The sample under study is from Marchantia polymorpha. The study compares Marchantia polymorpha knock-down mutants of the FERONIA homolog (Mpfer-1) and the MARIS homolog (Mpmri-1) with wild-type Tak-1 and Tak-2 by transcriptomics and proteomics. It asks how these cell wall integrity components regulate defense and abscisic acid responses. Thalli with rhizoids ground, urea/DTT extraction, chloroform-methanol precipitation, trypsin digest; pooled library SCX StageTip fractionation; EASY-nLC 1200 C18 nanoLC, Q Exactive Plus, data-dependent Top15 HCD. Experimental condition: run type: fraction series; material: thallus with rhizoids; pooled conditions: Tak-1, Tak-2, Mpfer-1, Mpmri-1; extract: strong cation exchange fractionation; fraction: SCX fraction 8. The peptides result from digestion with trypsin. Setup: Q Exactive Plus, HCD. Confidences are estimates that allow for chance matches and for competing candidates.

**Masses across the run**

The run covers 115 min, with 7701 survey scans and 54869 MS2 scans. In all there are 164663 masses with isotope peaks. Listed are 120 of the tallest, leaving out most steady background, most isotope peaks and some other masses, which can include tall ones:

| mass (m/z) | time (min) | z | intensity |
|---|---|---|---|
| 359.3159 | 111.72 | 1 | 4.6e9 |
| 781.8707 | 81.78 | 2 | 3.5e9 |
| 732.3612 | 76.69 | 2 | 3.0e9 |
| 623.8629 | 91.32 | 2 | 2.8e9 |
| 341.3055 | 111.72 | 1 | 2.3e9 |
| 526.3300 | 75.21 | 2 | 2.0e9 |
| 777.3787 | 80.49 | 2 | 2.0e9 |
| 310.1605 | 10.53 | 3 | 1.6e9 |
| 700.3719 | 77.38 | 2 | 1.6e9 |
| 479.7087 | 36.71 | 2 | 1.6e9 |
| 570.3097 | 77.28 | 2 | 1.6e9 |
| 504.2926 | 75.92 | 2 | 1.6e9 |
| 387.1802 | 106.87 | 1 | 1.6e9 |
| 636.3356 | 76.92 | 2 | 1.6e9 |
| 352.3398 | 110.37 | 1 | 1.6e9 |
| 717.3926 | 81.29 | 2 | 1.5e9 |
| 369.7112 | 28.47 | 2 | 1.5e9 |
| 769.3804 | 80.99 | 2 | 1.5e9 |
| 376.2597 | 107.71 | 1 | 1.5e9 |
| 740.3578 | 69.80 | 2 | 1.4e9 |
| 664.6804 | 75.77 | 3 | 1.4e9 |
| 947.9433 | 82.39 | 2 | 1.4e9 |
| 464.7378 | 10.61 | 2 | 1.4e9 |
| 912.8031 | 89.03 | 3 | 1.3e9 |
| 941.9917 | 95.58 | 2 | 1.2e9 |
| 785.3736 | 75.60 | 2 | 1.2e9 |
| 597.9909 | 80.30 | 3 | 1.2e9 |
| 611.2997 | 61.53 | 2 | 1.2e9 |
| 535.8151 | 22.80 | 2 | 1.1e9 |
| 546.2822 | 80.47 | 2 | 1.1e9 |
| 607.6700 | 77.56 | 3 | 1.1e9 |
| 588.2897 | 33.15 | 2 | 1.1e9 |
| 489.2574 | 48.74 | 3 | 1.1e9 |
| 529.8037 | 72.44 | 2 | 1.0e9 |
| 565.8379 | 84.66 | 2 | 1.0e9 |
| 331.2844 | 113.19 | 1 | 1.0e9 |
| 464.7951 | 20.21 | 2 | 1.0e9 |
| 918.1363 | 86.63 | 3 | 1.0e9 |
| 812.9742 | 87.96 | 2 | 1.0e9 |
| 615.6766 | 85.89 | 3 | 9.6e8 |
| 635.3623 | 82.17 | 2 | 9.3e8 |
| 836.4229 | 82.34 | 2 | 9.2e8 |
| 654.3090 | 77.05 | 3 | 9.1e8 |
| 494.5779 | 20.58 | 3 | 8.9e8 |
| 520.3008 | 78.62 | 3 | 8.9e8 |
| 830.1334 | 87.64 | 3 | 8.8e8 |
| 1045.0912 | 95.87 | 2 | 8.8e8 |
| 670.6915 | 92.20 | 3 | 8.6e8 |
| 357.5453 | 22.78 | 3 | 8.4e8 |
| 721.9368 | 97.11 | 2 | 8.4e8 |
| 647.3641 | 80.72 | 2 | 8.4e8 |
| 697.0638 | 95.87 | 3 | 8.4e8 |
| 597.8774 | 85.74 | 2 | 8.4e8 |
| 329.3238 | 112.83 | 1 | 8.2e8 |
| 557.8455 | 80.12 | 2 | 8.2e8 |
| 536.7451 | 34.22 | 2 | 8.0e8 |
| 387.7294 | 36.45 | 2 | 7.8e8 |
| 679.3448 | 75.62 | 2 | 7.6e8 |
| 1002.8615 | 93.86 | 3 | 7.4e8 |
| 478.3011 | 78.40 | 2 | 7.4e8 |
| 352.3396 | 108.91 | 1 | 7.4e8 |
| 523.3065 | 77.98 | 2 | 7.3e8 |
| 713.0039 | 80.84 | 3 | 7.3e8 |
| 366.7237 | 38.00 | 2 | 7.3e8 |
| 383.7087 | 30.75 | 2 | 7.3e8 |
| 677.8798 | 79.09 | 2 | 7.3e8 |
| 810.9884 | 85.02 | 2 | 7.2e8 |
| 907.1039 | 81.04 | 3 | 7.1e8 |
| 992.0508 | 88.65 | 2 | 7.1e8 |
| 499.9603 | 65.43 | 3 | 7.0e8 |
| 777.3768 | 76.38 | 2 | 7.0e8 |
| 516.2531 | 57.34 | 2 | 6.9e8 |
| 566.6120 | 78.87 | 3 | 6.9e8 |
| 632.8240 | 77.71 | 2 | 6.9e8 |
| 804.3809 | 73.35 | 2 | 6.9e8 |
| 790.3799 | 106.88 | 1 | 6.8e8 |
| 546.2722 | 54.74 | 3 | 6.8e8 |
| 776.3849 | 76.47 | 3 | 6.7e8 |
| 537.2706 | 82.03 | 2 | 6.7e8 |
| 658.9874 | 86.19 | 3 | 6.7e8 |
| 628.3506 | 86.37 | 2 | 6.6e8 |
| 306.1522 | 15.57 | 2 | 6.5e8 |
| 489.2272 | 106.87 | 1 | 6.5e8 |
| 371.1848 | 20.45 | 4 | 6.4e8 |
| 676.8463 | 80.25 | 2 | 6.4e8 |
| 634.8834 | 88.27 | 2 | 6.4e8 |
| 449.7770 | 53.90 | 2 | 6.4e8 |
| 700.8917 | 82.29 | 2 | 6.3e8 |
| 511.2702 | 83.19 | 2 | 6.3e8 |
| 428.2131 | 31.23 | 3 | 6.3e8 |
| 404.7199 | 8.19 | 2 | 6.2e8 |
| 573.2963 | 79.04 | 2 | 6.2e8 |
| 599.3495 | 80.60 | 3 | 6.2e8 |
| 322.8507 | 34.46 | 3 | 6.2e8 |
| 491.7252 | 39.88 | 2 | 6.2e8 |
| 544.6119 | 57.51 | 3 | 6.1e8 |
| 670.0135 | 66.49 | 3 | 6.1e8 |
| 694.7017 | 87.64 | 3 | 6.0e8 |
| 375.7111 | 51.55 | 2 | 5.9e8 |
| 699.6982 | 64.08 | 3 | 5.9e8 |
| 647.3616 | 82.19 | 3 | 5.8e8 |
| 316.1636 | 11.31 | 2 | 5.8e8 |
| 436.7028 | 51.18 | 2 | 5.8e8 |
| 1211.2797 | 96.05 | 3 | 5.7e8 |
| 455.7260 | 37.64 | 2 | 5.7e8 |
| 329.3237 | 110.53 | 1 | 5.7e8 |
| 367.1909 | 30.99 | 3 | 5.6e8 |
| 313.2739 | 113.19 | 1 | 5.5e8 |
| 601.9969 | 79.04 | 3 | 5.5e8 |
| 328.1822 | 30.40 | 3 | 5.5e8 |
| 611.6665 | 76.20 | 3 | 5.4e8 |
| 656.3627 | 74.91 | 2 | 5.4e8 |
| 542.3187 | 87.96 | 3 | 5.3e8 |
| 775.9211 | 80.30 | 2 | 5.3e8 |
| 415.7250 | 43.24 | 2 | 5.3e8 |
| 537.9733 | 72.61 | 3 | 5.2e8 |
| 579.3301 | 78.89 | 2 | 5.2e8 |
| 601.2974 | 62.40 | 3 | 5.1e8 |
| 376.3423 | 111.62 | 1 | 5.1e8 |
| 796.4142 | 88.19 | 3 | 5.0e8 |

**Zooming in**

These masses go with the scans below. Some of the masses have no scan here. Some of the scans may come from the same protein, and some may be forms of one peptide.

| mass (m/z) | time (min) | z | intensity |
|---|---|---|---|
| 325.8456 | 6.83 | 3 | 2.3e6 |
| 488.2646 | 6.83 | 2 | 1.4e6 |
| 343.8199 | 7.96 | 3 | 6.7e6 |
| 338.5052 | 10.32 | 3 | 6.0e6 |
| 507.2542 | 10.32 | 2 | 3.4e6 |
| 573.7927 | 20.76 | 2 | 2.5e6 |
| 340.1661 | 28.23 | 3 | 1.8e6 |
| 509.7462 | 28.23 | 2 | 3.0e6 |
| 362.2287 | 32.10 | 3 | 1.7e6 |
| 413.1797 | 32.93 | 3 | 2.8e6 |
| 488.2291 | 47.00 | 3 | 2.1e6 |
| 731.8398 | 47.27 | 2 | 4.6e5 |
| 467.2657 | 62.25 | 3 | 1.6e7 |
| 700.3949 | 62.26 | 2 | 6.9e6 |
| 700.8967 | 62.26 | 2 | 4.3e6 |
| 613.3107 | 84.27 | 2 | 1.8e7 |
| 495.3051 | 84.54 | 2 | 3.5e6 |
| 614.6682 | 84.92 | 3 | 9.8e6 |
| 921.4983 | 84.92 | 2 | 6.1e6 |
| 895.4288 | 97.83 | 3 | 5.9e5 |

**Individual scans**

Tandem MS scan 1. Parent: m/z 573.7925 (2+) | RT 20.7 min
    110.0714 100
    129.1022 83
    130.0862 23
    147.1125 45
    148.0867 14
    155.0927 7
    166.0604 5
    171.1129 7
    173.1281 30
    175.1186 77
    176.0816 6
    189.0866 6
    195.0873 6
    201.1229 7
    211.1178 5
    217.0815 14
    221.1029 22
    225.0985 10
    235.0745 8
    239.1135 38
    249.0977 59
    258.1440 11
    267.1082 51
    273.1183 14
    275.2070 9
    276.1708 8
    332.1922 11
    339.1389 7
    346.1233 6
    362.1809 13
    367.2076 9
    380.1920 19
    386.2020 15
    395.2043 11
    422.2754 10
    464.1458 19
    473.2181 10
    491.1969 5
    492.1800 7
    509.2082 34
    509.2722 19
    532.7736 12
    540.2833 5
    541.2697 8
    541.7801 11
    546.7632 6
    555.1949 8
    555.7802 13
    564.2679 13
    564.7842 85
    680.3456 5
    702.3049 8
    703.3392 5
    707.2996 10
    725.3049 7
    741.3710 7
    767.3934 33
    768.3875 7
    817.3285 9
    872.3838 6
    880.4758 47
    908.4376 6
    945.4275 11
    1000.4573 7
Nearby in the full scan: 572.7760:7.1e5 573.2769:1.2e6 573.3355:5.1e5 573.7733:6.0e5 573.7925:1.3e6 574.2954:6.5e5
Explained peaks:
* 147.1125 = y1
* 275.2070 = y2
* 422.2754 = y3
* 767.3934 = y6
* 880.4758 = y7
* 509.2722 = y8++
* 267.1082 = b2
* 380.1920 = b3
* 725.3049 = b6
* 872.3838 = b7
* 129.1022 = y1-H2O
* 130.0862 = y1-NH3
* 249.0977 = b2-H2O
* 362.1809 = b3-H2O
* 707.2996 = b6-H2O
* 239.1135 = a2
* 564.7842 = precursor-H2O++
* 173.1281 = internal LS-CO
* 189.0866 = internal SE-CO
* 201.1229 = internal LS
* 217.0815 = internal SE
* 276.1708 = internal FK
* 346.1233 = internal SEE
* 110.0714 = H immonium
Peptide: EHLSEEFKK (confidence 99%)

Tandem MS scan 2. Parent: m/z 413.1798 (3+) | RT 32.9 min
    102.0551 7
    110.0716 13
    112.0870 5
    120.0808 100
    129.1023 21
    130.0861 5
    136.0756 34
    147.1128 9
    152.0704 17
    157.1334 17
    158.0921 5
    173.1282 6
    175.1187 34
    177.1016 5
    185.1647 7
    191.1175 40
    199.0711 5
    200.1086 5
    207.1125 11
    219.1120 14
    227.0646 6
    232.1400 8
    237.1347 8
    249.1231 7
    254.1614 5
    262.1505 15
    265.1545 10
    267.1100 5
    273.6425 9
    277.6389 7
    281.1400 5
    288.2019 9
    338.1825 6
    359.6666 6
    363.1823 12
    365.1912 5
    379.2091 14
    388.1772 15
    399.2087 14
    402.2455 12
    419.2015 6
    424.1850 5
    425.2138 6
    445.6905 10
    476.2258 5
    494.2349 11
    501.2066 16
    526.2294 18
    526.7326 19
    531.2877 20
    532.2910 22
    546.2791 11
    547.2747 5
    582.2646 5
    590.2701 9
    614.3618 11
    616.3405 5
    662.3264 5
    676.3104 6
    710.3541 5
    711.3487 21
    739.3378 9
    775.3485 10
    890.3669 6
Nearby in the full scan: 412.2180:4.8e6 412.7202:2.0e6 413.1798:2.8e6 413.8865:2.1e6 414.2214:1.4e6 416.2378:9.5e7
Explained peaks:
* 175.1187 = y1
* 262.1505 = y2
* 399.2087 = y3
* 200.1086 = y3++
* 546.2791 = y4
* 273.6425 = y4++
* 359.6666 = y6++
* 775.3485 = y7
* 388.1772 = y7++
* 890.3669 = y8
* 445.6905 = y8++
* 219.1120 = b2
* 158.0921 = y1-NH3
* 501.2066 = y9-H2O++
* 191.1175 = a2
* 102.0551 = E immonium
* 110.0716 = H immonium
* 112.0870 = R-NH3 immonium
* 120.0808 = F immonium
Peptide: AFEDGGDFHSR (confidence 99%)

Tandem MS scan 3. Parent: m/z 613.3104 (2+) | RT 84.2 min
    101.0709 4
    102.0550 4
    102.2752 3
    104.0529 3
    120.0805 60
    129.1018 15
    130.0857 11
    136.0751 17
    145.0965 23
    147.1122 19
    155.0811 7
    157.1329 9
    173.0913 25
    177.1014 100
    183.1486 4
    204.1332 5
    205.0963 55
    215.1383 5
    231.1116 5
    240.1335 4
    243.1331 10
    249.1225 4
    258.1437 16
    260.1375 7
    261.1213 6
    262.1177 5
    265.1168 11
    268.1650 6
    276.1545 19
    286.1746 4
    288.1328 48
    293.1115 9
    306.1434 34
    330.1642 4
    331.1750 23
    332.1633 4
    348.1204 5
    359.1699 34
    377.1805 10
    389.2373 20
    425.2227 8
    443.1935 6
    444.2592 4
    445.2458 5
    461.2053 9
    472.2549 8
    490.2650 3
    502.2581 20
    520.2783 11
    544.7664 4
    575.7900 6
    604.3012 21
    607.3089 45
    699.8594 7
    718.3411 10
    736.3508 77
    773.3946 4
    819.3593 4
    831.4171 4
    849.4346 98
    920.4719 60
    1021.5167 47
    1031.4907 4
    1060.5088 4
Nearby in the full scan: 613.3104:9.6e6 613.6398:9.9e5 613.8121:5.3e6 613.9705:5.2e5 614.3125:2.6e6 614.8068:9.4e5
Explained peaks:
* 147.1122 = y1
* 276.1545 = y2
* 389.2373 = y3
* 520.2783 = y4
* 607.3089 = y5
* 736.3508 = y6
* 849.4346 = y7
* 425.2227 = y7++
* 920.4719 = y8
* 1021.5167 = y9
* 205.0963 = b2
* 306.1434 = b3
* 377.1805 = b4
* 490.2650 = b5
* 129.1018 = y1-H2O
* 130.0857 = y1-NH3
* 258.1437 = y2-H2O
* 718.3411 = y6-H2O
* 831.4171 = y7-H2O
* 502.2581 = y9-H2O++
* 575.7900 = y10-H2O++
* 288.1328 = b3-H2O
* 359.1699 = b4-H2O
* 472.2549 = b5-H2O
* 819.3593 = b8-H2O
* 177.1014 = a2
* 604.3012 = precursor-H2O++
* 145.0965 = internal TA-CO
* 155.0811 = internal TA-H2O
* 173.0913 = internal TA
* 215.1383 = internal LE-CO
* 231.1116 = internal FT-H2O
* 243.1331 = internal LE
* 249.1225 = internal FT
* 268.1650 = internal TAL-H2O
* 286.1746 = internal TAL
* 330.1642 = internal LES
* 332.1633 = internal SML
* 348.1204 = internal ESM
* 461.2053 = internal LESM
* 102.0550 = E immonium
* 104.0529 = M immonium
* 120.0805 = F immonium
Peptide: GFTALESMLEK (confidence 99%)

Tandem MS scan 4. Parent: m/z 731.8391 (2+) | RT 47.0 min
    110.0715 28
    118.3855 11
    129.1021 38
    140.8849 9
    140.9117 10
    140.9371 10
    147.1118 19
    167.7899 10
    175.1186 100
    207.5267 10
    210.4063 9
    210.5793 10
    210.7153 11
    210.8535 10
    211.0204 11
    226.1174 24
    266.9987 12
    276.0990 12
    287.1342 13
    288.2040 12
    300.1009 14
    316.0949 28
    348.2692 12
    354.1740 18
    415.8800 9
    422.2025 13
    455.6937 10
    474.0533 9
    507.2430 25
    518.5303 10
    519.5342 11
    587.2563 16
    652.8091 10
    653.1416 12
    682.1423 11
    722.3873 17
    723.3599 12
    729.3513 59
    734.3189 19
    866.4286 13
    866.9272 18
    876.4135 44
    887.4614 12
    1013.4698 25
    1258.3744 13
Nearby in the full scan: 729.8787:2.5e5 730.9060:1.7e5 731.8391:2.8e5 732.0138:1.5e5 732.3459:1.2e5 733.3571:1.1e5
Explained peaks:
* 175.1186 = y1
* 729.3513 = y6
* 876.4135 = y7
* 1013.4698 = y8
* 507.2430 = y8++
* 652.8091 = y11++
* 287.1342 = b4
* 587.2563 = b6
* 734.3189 = b7
* 226.1174 = internal PQ
* 110.0715 = H immonium
Peptide: ASGAYHFPQDVDR (confidence 99%)

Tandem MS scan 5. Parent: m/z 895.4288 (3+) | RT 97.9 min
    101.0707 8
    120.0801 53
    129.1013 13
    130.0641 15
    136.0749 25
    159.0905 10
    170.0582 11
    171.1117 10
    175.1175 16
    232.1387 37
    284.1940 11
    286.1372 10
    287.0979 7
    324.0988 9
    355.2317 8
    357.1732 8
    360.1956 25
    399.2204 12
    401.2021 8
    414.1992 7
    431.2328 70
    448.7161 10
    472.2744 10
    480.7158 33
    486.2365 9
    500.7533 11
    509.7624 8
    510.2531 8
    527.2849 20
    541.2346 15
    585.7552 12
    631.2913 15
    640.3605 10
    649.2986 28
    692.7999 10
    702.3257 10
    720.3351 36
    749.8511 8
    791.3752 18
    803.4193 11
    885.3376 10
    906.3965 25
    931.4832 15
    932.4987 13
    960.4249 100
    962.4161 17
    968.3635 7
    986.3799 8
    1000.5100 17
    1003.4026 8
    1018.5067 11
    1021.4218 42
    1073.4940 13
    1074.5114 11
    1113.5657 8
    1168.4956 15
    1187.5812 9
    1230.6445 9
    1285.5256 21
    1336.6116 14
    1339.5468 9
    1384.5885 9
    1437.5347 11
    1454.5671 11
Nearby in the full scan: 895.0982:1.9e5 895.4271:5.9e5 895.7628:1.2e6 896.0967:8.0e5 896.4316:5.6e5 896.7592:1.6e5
Explained peaks: nothing assigned
Peptide: no confident match

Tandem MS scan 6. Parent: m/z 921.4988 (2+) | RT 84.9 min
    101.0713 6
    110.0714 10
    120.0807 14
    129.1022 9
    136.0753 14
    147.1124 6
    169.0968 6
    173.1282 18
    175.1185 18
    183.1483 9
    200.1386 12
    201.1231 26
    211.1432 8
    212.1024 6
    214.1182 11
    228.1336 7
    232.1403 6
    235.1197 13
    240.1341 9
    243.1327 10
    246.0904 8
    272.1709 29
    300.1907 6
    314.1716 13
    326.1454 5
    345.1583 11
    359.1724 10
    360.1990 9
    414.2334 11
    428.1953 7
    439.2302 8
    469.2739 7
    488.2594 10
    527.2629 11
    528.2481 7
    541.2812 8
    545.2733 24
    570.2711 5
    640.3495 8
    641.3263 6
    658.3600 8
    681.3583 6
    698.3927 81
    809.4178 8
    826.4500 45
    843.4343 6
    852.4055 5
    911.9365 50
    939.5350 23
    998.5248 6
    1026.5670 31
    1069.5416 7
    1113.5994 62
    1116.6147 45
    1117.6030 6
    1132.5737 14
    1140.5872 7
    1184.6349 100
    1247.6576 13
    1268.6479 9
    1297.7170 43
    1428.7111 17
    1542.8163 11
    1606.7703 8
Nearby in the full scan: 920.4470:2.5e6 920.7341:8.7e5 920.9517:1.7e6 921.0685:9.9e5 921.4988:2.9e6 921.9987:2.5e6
Explained peaks:
* 175.1185 = y1
* 360.1990 = y3
* 488.2594 = y4
* 698.3927 = y6
* 826.4500 = y7
* 939.5350 = y8
* 1026.5670 = y9
* 1113.5994 = y10
* 1184.6349 = y11
* 1297.7170 = y12
* 201.1231 = b2
* 300.1907 = b3
* 414.2334 = b4
* 545.2733 = b5
* 658.3600 = b6
* 809.4178 = y7-NH3
* 527.2629 = b5-H2O
* 528.2481 = b5-NH3
* 640.3495 = b6-H2O
* 641.3263 = b6-NH3
* 998.5248 = b10-H2O
* 173.1282 = a2
* 183.1483 = internal PI-CO
* 211.1432 = internal PI
* 214.1182 = internal VN
* 246.0904 = internal NM
* 345.1583 = internal VNM
* 359.1724 = internal NMI
* 101.0713 = Q immonium
Peptide: TVVNMIASSIQPIQNAR (confidence 99%)

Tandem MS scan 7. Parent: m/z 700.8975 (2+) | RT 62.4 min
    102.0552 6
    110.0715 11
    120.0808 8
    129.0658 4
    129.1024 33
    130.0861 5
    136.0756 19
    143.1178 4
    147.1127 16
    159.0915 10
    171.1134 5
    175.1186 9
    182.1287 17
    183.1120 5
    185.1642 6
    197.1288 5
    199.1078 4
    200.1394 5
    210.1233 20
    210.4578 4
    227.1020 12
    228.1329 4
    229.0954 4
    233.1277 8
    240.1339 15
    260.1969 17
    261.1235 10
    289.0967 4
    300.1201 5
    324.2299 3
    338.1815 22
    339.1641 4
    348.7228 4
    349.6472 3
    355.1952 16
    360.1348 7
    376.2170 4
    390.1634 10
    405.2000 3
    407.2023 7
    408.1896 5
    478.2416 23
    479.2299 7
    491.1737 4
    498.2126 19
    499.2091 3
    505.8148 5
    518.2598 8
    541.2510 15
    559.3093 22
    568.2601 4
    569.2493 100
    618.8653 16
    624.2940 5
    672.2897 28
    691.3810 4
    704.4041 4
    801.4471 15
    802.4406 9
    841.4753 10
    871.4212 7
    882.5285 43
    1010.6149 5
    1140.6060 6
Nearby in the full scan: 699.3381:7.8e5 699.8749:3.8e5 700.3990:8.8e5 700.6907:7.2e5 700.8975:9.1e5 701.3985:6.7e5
Explained peaks:
* 147.1127 = y1
* 260.1969 = y2
* 559.3093 = y5
* 882.5285 = y8
* 1010.6149 = y9
* 505.8148 = y9++
* 618.8653 = y11++
* 261.1235 = b2
* 390.1634 = b3
* 518.2598 = b4
* 841.4753 = b7
* 1140.6060 = b10
* 129.1024 = y1-H2O
* 130.0861 = y1-NH3
* 233.1277 = a2
* 691.3810 = precursor-H2O++
* 300.1201 = internal PSD
* 324.2299 = internal PLL
* 355.1952 = internal PEK
* 102.0552 = E immonium
* 136.0756 = Y immonium
Peptide: YPEKPLLPSDLK selected as M+1 (confidence 99%)

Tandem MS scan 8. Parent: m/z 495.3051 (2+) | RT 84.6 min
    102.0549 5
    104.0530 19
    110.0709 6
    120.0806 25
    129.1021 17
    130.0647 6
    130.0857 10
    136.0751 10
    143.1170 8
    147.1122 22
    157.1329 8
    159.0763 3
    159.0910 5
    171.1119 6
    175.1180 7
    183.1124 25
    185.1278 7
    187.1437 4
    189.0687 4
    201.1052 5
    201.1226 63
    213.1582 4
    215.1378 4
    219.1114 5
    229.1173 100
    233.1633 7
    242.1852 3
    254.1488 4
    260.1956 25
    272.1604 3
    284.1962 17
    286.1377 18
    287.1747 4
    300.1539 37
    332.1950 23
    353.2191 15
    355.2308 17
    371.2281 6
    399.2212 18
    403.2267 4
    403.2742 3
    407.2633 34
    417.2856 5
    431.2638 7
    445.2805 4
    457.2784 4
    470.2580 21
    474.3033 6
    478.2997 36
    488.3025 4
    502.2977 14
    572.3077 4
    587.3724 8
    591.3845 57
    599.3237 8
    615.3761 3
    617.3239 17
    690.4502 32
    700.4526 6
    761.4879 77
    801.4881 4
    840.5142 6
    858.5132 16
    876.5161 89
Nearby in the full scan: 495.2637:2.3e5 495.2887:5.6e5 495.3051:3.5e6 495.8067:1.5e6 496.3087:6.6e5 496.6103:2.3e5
Explained peaks:
* 147.1122 = y1
* 260.1956 = y2
* 407.2633 = y3
* 478.2997 = y4
* 591.3845 = y5
* 690.4502 = y6
* 761.4879 = y7
* 876.5161 = y8
* 229.1173 = b2
* 300.1539 = b3
* 399.2212 = b4
* 129.1021 = y1-H2O
* 130.0857 = y1-NH3
* 242.1852 = y2-H2O
* 201.1226 = a2
* 272.1604 = a3
* 371.2281 = a4
* 143.1170 = internal AV-CO
* 157.1329 = internal LA-CO
* 171.1119 = internal AV
* 185.1278 = internal LA
* 213.1582 = internal VL
* 219.1114 = internal AF
* 284.1962 = internal AVL
* 286.1377 = internal DAV
* 332.1950 = internal LAF
* 355.2308 = internal AVLA
* 431.2638 = internal VLAF
* 445.2805 = internal LAFI
* 120.0806 = F immonium
Peptide: IDAVLAFIK (confidence 99%)

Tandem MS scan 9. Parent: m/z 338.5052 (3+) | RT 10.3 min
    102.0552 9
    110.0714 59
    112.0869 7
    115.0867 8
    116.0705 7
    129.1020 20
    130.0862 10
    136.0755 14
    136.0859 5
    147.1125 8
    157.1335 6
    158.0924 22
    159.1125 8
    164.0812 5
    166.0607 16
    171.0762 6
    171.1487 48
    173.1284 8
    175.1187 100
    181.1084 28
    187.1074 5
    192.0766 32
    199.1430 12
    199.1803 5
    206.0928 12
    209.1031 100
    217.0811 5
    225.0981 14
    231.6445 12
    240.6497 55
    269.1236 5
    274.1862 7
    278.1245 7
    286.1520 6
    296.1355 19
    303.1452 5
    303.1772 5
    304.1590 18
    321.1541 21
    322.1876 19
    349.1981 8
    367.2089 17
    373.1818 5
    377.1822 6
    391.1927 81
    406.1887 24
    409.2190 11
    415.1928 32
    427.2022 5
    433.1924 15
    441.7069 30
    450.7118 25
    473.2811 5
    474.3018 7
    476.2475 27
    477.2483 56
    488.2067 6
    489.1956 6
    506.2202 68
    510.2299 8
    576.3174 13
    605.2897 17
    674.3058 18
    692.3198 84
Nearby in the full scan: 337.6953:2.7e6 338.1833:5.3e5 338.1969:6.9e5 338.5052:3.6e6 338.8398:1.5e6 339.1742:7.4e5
Explained peaks:
* 175.1187 = y1
* 304.1590 = y2
* 391.1927 = y3
* 506.2202 = y4
* 605.2897 = y5
* 303.1452 = y5++
* 692.3198 = y6
* 415.1928 = y7++
* 450.7118 = y8++
* 322.1876 = b3
* 409.2190 = b4
* 158.0924 = y1-NH3
* 286.1520 = y2-H2O
* 373.1818 = y3-H2O
* 488.2067 = y4-H2O
* 489.1956 = y4-NH3
* 674.3058 = y6-H2O
* 406.1887 = y7-H2O++
* 441.7069 = y8-H2O++
* 157.1335 = a2
* 159.1125 = internal SV-CO
* 181.1084 = internal AH-CO
* 187.1074 = internal SV
* 209.1031 = internal AH
* 217.0811 = internal SE
* 225.0981 = internal HS
* 278.1245 = internal AHS-H2O
* 296.1355 = internal AHS
* 102.0552 = E immonium
* 110.0714 = H immonium
* 112.0869 = R-NH3 immonium
Peptide: LAHSVDSER (confidence 99%)

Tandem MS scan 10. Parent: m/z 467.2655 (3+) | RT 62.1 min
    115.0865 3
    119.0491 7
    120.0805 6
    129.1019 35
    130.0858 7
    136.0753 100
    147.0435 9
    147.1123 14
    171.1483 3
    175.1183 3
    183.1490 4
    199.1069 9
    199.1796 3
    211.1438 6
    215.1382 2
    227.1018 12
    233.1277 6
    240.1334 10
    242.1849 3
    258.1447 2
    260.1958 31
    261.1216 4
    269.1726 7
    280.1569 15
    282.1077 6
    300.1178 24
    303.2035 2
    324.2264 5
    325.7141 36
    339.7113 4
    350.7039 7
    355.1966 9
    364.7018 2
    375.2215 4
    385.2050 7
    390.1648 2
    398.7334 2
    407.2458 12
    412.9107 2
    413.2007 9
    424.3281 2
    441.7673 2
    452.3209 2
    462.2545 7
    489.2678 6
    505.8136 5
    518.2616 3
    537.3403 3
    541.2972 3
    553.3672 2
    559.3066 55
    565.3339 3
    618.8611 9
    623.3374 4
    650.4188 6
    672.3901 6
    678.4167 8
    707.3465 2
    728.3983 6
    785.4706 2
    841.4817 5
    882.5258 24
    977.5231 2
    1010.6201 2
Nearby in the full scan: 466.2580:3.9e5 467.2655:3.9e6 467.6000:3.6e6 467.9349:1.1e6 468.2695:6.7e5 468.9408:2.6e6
Explained peaks:
* 147.1123 = y1
* 260.1958 = y2
* 375.2215 = y3
* 462.2545 = y4
* 559.3066 = y5
* 280.1569 = y5++
* 672.3901 = y6
* 785.4706 = y7
* 882.5258 = y8
* 441.7673 = y8++
* 1010.6201 = y9
* 505.8136 = y9++
* 618.8611 = y11++
* 412.9107 = y11+++
* 261.1216 = b2
* 390.1648 = b3
* 518.2616 = b4
* 728.3983 = b6
* 364.7018 = b6++
* 841.4817 = b7
* 129.1019 = y1-H2O
* 130.0858 = y1-NH3
* 242.1849 = y2-H2O
* 541.2972 = y5-H2O
* 233.1277 = a2
* 183.1490 = internal PL-CO
* 199.1069 = internal PE-CO
* 211.1438 = internal PL
* 227.1018 = internal PE
* 240.1334 = internal EK-H2O
* 258.1447 = internal EK
* 282.1077 = internal PSD-H2O
* 300.1178 = internal PSD
* 324.2264 = internal PLL
* 355.1966 = internal PEK
* 413.2007 = internal LPSD
* 452.3209 = internal KPLL
* 565.3339 = internal PEKPL
* 623.3374 = internal PLLPSD
* 678.4167 = internal PEKPLL
* 136.0753 = Y immonium
Peptide: YPEKPLLPSDLK (confidence 99%)

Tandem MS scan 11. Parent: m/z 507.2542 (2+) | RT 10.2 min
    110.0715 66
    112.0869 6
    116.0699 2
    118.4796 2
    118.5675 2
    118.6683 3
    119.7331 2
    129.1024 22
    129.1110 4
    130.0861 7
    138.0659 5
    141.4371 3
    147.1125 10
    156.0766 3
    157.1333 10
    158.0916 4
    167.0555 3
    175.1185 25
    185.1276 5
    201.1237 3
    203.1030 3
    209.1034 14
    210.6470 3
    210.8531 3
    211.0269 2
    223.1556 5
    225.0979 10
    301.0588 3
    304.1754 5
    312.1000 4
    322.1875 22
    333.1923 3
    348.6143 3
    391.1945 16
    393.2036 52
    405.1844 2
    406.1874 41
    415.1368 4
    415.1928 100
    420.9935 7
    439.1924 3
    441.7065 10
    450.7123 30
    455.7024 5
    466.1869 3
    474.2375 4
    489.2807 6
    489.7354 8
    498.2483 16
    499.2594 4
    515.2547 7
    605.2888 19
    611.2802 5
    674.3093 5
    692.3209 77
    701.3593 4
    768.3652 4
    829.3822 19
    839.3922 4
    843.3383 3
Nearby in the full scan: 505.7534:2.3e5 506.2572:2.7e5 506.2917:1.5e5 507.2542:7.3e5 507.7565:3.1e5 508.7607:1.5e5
The same neutral mass as scan 9, at another charge and at about the same time. Recurring here: that scan's b3, y1, y3, y5, y6, y7++ and y8++.
Explained peaks:
* 175.1185 = y1
* 391.1945 = y3
* 605.2888 = y5
* 692.3209 = y6
* 829.3822 = y7
* 415.1928 = y7++
* 450.7123 = y8++
* 185.1276 = b2
* 322.1875 = b3
* 839.3922 = b8
* 158.0916 = y1-NH3
* 674.3093 = y6-H2O
* 406.1874 = y7-H2O++
* 441.7065 = y8-H2O++
* 304.1754 = b3-H2O
* 157.1333 = a2
* 498.2483 = precursor-H2O++
* 209.1034 = internal AH
* 225.0979 = internal HS
* 439.1924 = internal HSVD
* 110.0715 = H immonium
* 112.0869 = R-NH3 immonium
Peptide: LAHSVDSER (confidence 99%)

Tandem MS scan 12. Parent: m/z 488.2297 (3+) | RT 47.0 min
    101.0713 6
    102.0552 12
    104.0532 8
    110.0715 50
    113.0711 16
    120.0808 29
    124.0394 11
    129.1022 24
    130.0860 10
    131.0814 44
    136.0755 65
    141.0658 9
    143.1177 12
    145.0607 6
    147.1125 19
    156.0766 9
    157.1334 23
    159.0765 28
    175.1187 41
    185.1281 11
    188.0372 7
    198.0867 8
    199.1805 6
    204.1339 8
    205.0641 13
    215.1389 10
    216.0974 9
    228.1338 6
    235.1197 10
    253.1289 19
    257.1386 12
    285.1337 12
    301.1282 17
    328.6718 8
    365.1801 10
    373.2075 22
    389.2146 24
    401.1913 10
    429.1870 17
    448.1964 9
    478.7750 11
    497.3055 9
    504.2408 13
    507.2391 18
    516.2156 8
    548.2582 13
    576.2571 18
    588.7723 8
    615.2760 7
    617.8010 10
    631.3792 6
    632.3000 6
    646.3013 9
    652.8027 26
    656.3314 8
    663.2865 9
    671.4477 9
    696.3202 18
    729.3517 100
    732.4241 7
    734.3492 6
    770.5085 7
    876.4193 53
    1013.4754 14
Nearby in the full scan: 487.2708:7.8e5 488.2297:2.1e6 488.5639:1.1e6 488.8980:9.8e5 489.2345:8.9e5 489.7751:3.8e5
The same neutral mass as scan 4, in a different charge state and at about the same time. Recurring here: that scan's y1, y6, y7, y8, y8++ and y11++.
Explained peaks:
* 175.1187 = y1
* 389.2146 = y3
* 504.2408 = y4
* 632.3000 = y5
* 729.3517 = y6
* 365.1801 = y6++
* 876.4193 = y7
* 1013.4754 = y8
* 507.2391 = y8++
* 588.7723 = y9++
* 652.8027 = y11++
* 696.3202 = y12++
* 159.0765 = b2
* 216.0974 = b3
* 615.2760 = y5-NH3
* 141.0658 = b2-H2O
* 198.0867 = b3-H2O
* 131.0814 = a2
* 145.0607 = internal SG
* 257.1386 = internal HF-CO
* 285.1337 = internal HF
* 301.1282 = internal YH
* 429.1870 = internal GAYH
* 448.1964 = internal YHF
* 101.0713 = Q immonium
* 110.0715 = H immonium
* 120.0808 = F immonium
* 136.0755 = Y immonium
Peptide: ASGAYHFPQDVDR (confidence 99%)

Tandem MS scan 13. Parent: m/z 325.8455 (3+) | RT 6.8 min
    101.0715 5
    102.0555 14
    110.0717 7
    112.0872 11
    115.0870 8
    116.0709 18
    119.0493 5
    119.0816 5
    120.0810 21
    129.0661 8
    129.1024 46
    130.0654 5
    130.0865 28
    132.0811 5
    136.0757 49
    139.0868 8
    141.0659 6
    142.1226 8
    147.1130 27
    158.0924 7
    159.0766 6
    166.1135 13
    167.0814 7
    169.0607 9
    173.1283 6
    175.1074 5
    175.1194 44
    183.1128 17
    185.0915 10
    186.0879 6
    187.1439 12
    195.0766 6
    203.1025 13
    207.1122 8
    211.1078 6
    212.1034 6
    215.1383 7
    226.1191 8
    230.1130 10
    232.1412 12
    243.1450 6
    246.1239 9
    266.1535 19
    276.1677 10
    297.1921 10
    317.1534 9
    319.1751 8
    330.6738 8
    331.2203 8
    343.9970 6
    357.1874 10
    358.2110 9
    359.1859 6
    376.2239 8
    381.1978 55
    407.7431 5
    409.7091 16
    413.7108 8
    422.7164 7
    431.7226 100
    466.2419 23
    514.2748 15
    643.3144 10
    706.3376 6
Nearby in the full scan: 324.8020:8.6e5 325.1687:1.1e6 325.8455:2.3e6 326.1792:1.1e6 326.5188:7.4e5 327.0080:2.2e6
Explained peaks:
* 175.1194 = y1
* 331.2203 = y2
* 166.1135 = y2++
* 266.1535 = y4++
* 330.6738 = y5++
* 381.1978 = y6++
* 431.7226 = y7++
* 215.1383 = b2
* 158.0924 = y1-NH3
* 514.2748 = y4-NH3
* 643.3144 = y5-NH3
* 422.7164 = y7-H2O++
* 187.1439 = a2
* 357.1874 = internal AER
* 102.0555 = E immonium
* 112.0872 = R-NH3 immonium
Peptide: ITTEAERR (confidence 99%)

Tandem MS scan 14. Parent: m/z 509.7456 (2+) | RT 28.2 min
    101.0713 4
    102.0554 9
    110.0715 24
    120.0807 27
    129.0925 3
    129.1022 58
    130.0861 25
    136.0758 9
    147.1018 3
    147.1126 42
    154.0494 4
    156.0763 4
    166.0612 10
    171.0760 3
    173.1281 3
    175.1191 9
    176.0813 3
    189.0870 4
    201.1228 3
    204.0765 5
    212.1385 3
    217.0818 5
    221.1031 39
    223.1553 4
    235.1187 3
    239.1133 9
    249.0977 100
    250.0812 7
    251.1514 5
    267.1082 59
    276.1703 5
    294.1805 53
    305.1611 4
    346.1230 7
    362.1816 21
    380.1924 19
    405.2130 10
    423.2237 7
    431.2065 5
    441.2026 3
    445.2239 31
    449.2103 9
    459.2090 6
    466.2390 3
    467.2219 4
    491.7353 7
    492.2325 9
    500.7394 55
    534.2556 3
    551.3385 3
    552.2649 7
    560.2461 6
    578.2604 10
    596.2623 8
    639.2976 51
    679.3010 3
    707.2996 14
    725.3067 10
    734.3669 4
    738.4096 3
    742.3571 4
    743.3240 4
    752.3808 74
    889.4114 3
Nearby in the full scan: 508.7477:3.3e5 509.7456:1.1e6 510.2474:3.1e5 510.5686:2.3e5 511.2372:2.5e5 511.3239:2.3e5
Compared with scan 1, the neutral mass is about 128.09 Da lighter. Recurring here: that scan's b2, b3, b6 and y1. Shifted by that mass, divided by the ion's charge: that scan's y3 to 294.1805 (y2 here), y6 to 639.2976 (y5 here), y7 to 752.3808 (y6 here), y8++ to 445.2239 (y7++ here).
Explained peaks:
* 147.1126 = y1
* 294.1805 = y2
* 423.2237 = y3
* 552.2649 = y4
* 639.2976 = y5
* 752.3808 = y6
* 445.2239 = y7++
* 267.1082 = b2
* 380.1924 = b3
* 467.2219 = b4
* 596.2623 = b5
* 725.3067 = b6
* 129.1022 = y1-H2O
* 130.0861 = y1-NH3
* 276.1703 = y2-H2O
* 405.2130 = y3-H2O
* 534.2556 = y4-H2O
* 734.3669 = y6-H2O
* 249.0977 = b2-H2O
* 362.1816 = b3-H2O
* 449.2103 = b4-H2O
* 578.2604 = b5-H2O
* 707.2996 = b6-H2O
* 102.0554 = a1
* 239.1133 = a2
* 500.7394 = precursor-H2O++
* 173.1281 = internal LS-CO
* 189.0870 = internal SE-CO
* 201.1228 = internal LS
* 217.0818 = internal SE
* 223.1553 = internal HL-CO
* 251.1514 = internal HL
* 346.1230 = internal SEE
* 459.2090 = internal LSEE
* 110.0715 = H immonium
* 120.0807 = F immonium
Peptide: EHLSEEFK (confidence 99%)

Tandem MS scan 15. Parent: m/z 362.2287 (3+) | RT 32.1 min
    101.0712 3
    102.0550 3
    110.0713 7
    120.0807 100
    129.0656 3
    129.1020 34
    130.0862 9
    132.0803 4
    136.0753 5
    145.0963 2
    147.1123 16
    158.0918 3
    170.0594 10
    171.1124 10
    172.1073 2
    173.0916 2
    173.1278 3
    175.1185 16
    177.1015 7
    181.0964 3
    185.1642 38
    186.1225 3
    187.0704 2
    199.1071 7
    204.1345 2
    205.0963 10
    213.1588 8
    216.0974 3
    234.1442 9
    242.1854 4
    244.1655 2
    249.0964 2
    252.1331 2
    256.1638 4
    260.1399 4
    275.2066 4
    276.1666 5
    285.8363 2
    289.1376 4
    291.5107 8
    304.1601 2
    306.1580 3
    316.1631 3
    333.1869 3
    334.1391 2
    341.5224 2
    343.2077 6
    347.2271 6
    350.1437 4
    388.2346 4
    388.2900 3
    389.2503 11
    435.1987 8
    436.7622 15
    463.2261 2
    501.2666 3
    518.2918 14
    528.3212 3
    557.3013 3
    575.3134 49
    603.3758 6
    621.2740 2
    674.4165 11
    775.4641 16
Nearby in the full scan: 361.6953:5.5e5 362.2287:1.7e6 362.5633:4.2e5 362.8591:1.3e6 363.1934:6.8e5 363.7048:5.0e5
Explained peaks:
* 147.1123 = y1
* 275.2066 = y2
* 388.2900 = y3
* 603.3758 = y5
* 674.4165 = y6
* 775.4641 = y7
* 388.2346 = y7++
* 436.7622 = y8++
* 291.5107 = y8+++
* 213.1588 = b2
* 129.1020 = y1-H2O
* 130.0862 = y1-NH3
* 185.1642 = a2
* 101.0712 = Q immonium
Peptide: VIPTASQLKK (confidence 99%)

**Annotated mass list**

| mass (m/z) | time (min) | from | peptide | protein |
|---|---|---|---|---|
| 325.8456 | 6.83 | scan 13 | ITTEAERR | Uncharacterized protein (A0A176VT94) |
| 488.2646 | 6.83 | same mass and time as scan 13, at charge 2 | ITTEAERR | Uncharacterized protein (A0A176VT94) |
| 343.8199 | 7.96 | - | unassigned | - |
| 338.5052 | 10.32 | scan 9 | LAHSVDSER | Uncharacterized protein (A0A176VT94) |
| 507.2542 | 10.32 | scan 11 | LAHSVDSER | Uncharacterized protein (A0A176VT94) |
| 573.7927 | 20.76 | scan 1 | EHLSEEFKK | glutathione transferase (A0A176WF49) |
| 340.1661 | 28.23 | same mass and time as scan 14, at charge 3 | EHLSEEFK | glutathione transferase (A0A176WF49) |
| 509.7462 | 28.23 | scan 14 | EHLSEEFK | glutathione transferase (A0A176WF49) |
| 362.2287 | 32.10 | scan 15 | VIPTASQLKK | Uncharacterized protein (A0A176VT94) |
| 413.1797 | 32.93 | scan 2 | AFEDGGDFHSR | DNA-directed DNA polymerase (A0A176VUN3) |
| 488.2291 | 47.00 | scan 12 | ASGAYHFPQDVDR | Uncharacterized protein (A0A176VT94) |
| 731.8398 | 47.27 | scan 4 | ASGAYHFPQDVDR | Uncharacterized protein (A0A176VT94) |
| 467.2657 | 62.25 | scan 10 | YPEKPLLPSDLK | glutathione transferase (A0A176WF49) |
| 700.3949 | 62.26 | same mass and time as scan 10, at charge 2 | YPEKPLLPSDLK | glutathione transferase (A0A176WF49) |
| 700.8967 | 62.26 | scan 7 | YPEKPLLPSDLK selected as M+1 | glutathione transferase (A0A176WF49) |
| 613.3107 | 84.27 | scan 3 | GFTALESMLEK | glutathione transferase (A0A176WF49) |
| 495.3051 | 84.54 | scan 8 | IDAVLAFIK | Uncharacterized protein (A0A176VT94) |
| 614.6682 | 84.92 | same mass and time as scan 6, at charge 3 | TVVNMIASSIQPIQNAR | glutathione transferase (A0A176WF49) |
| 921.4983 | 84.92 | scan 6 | TVVNMIASSIQPIQNAR | glutathione transferase (A0A176WF49) |
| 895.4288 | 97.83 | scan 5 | unassigned | - |

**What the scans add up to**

- Scans 1, 3, 6, 7, 10 and 14: 5 peptides of glutathione transferase (AXG93_4874s1100, A0A176WF49). These scans cover residues 53-61, 92-103, 110-126 and 151-161 of its 411 residues.
- Scans 4, 8, 9, 11, 12, 13 and 15: 5 peptides of Uncharacterized protein (AXG93_4079s1300, A0A176VT94). These scans cover residues 233-240, 242-250, 392-404, 419-427 and 552-561 of its 737 residues.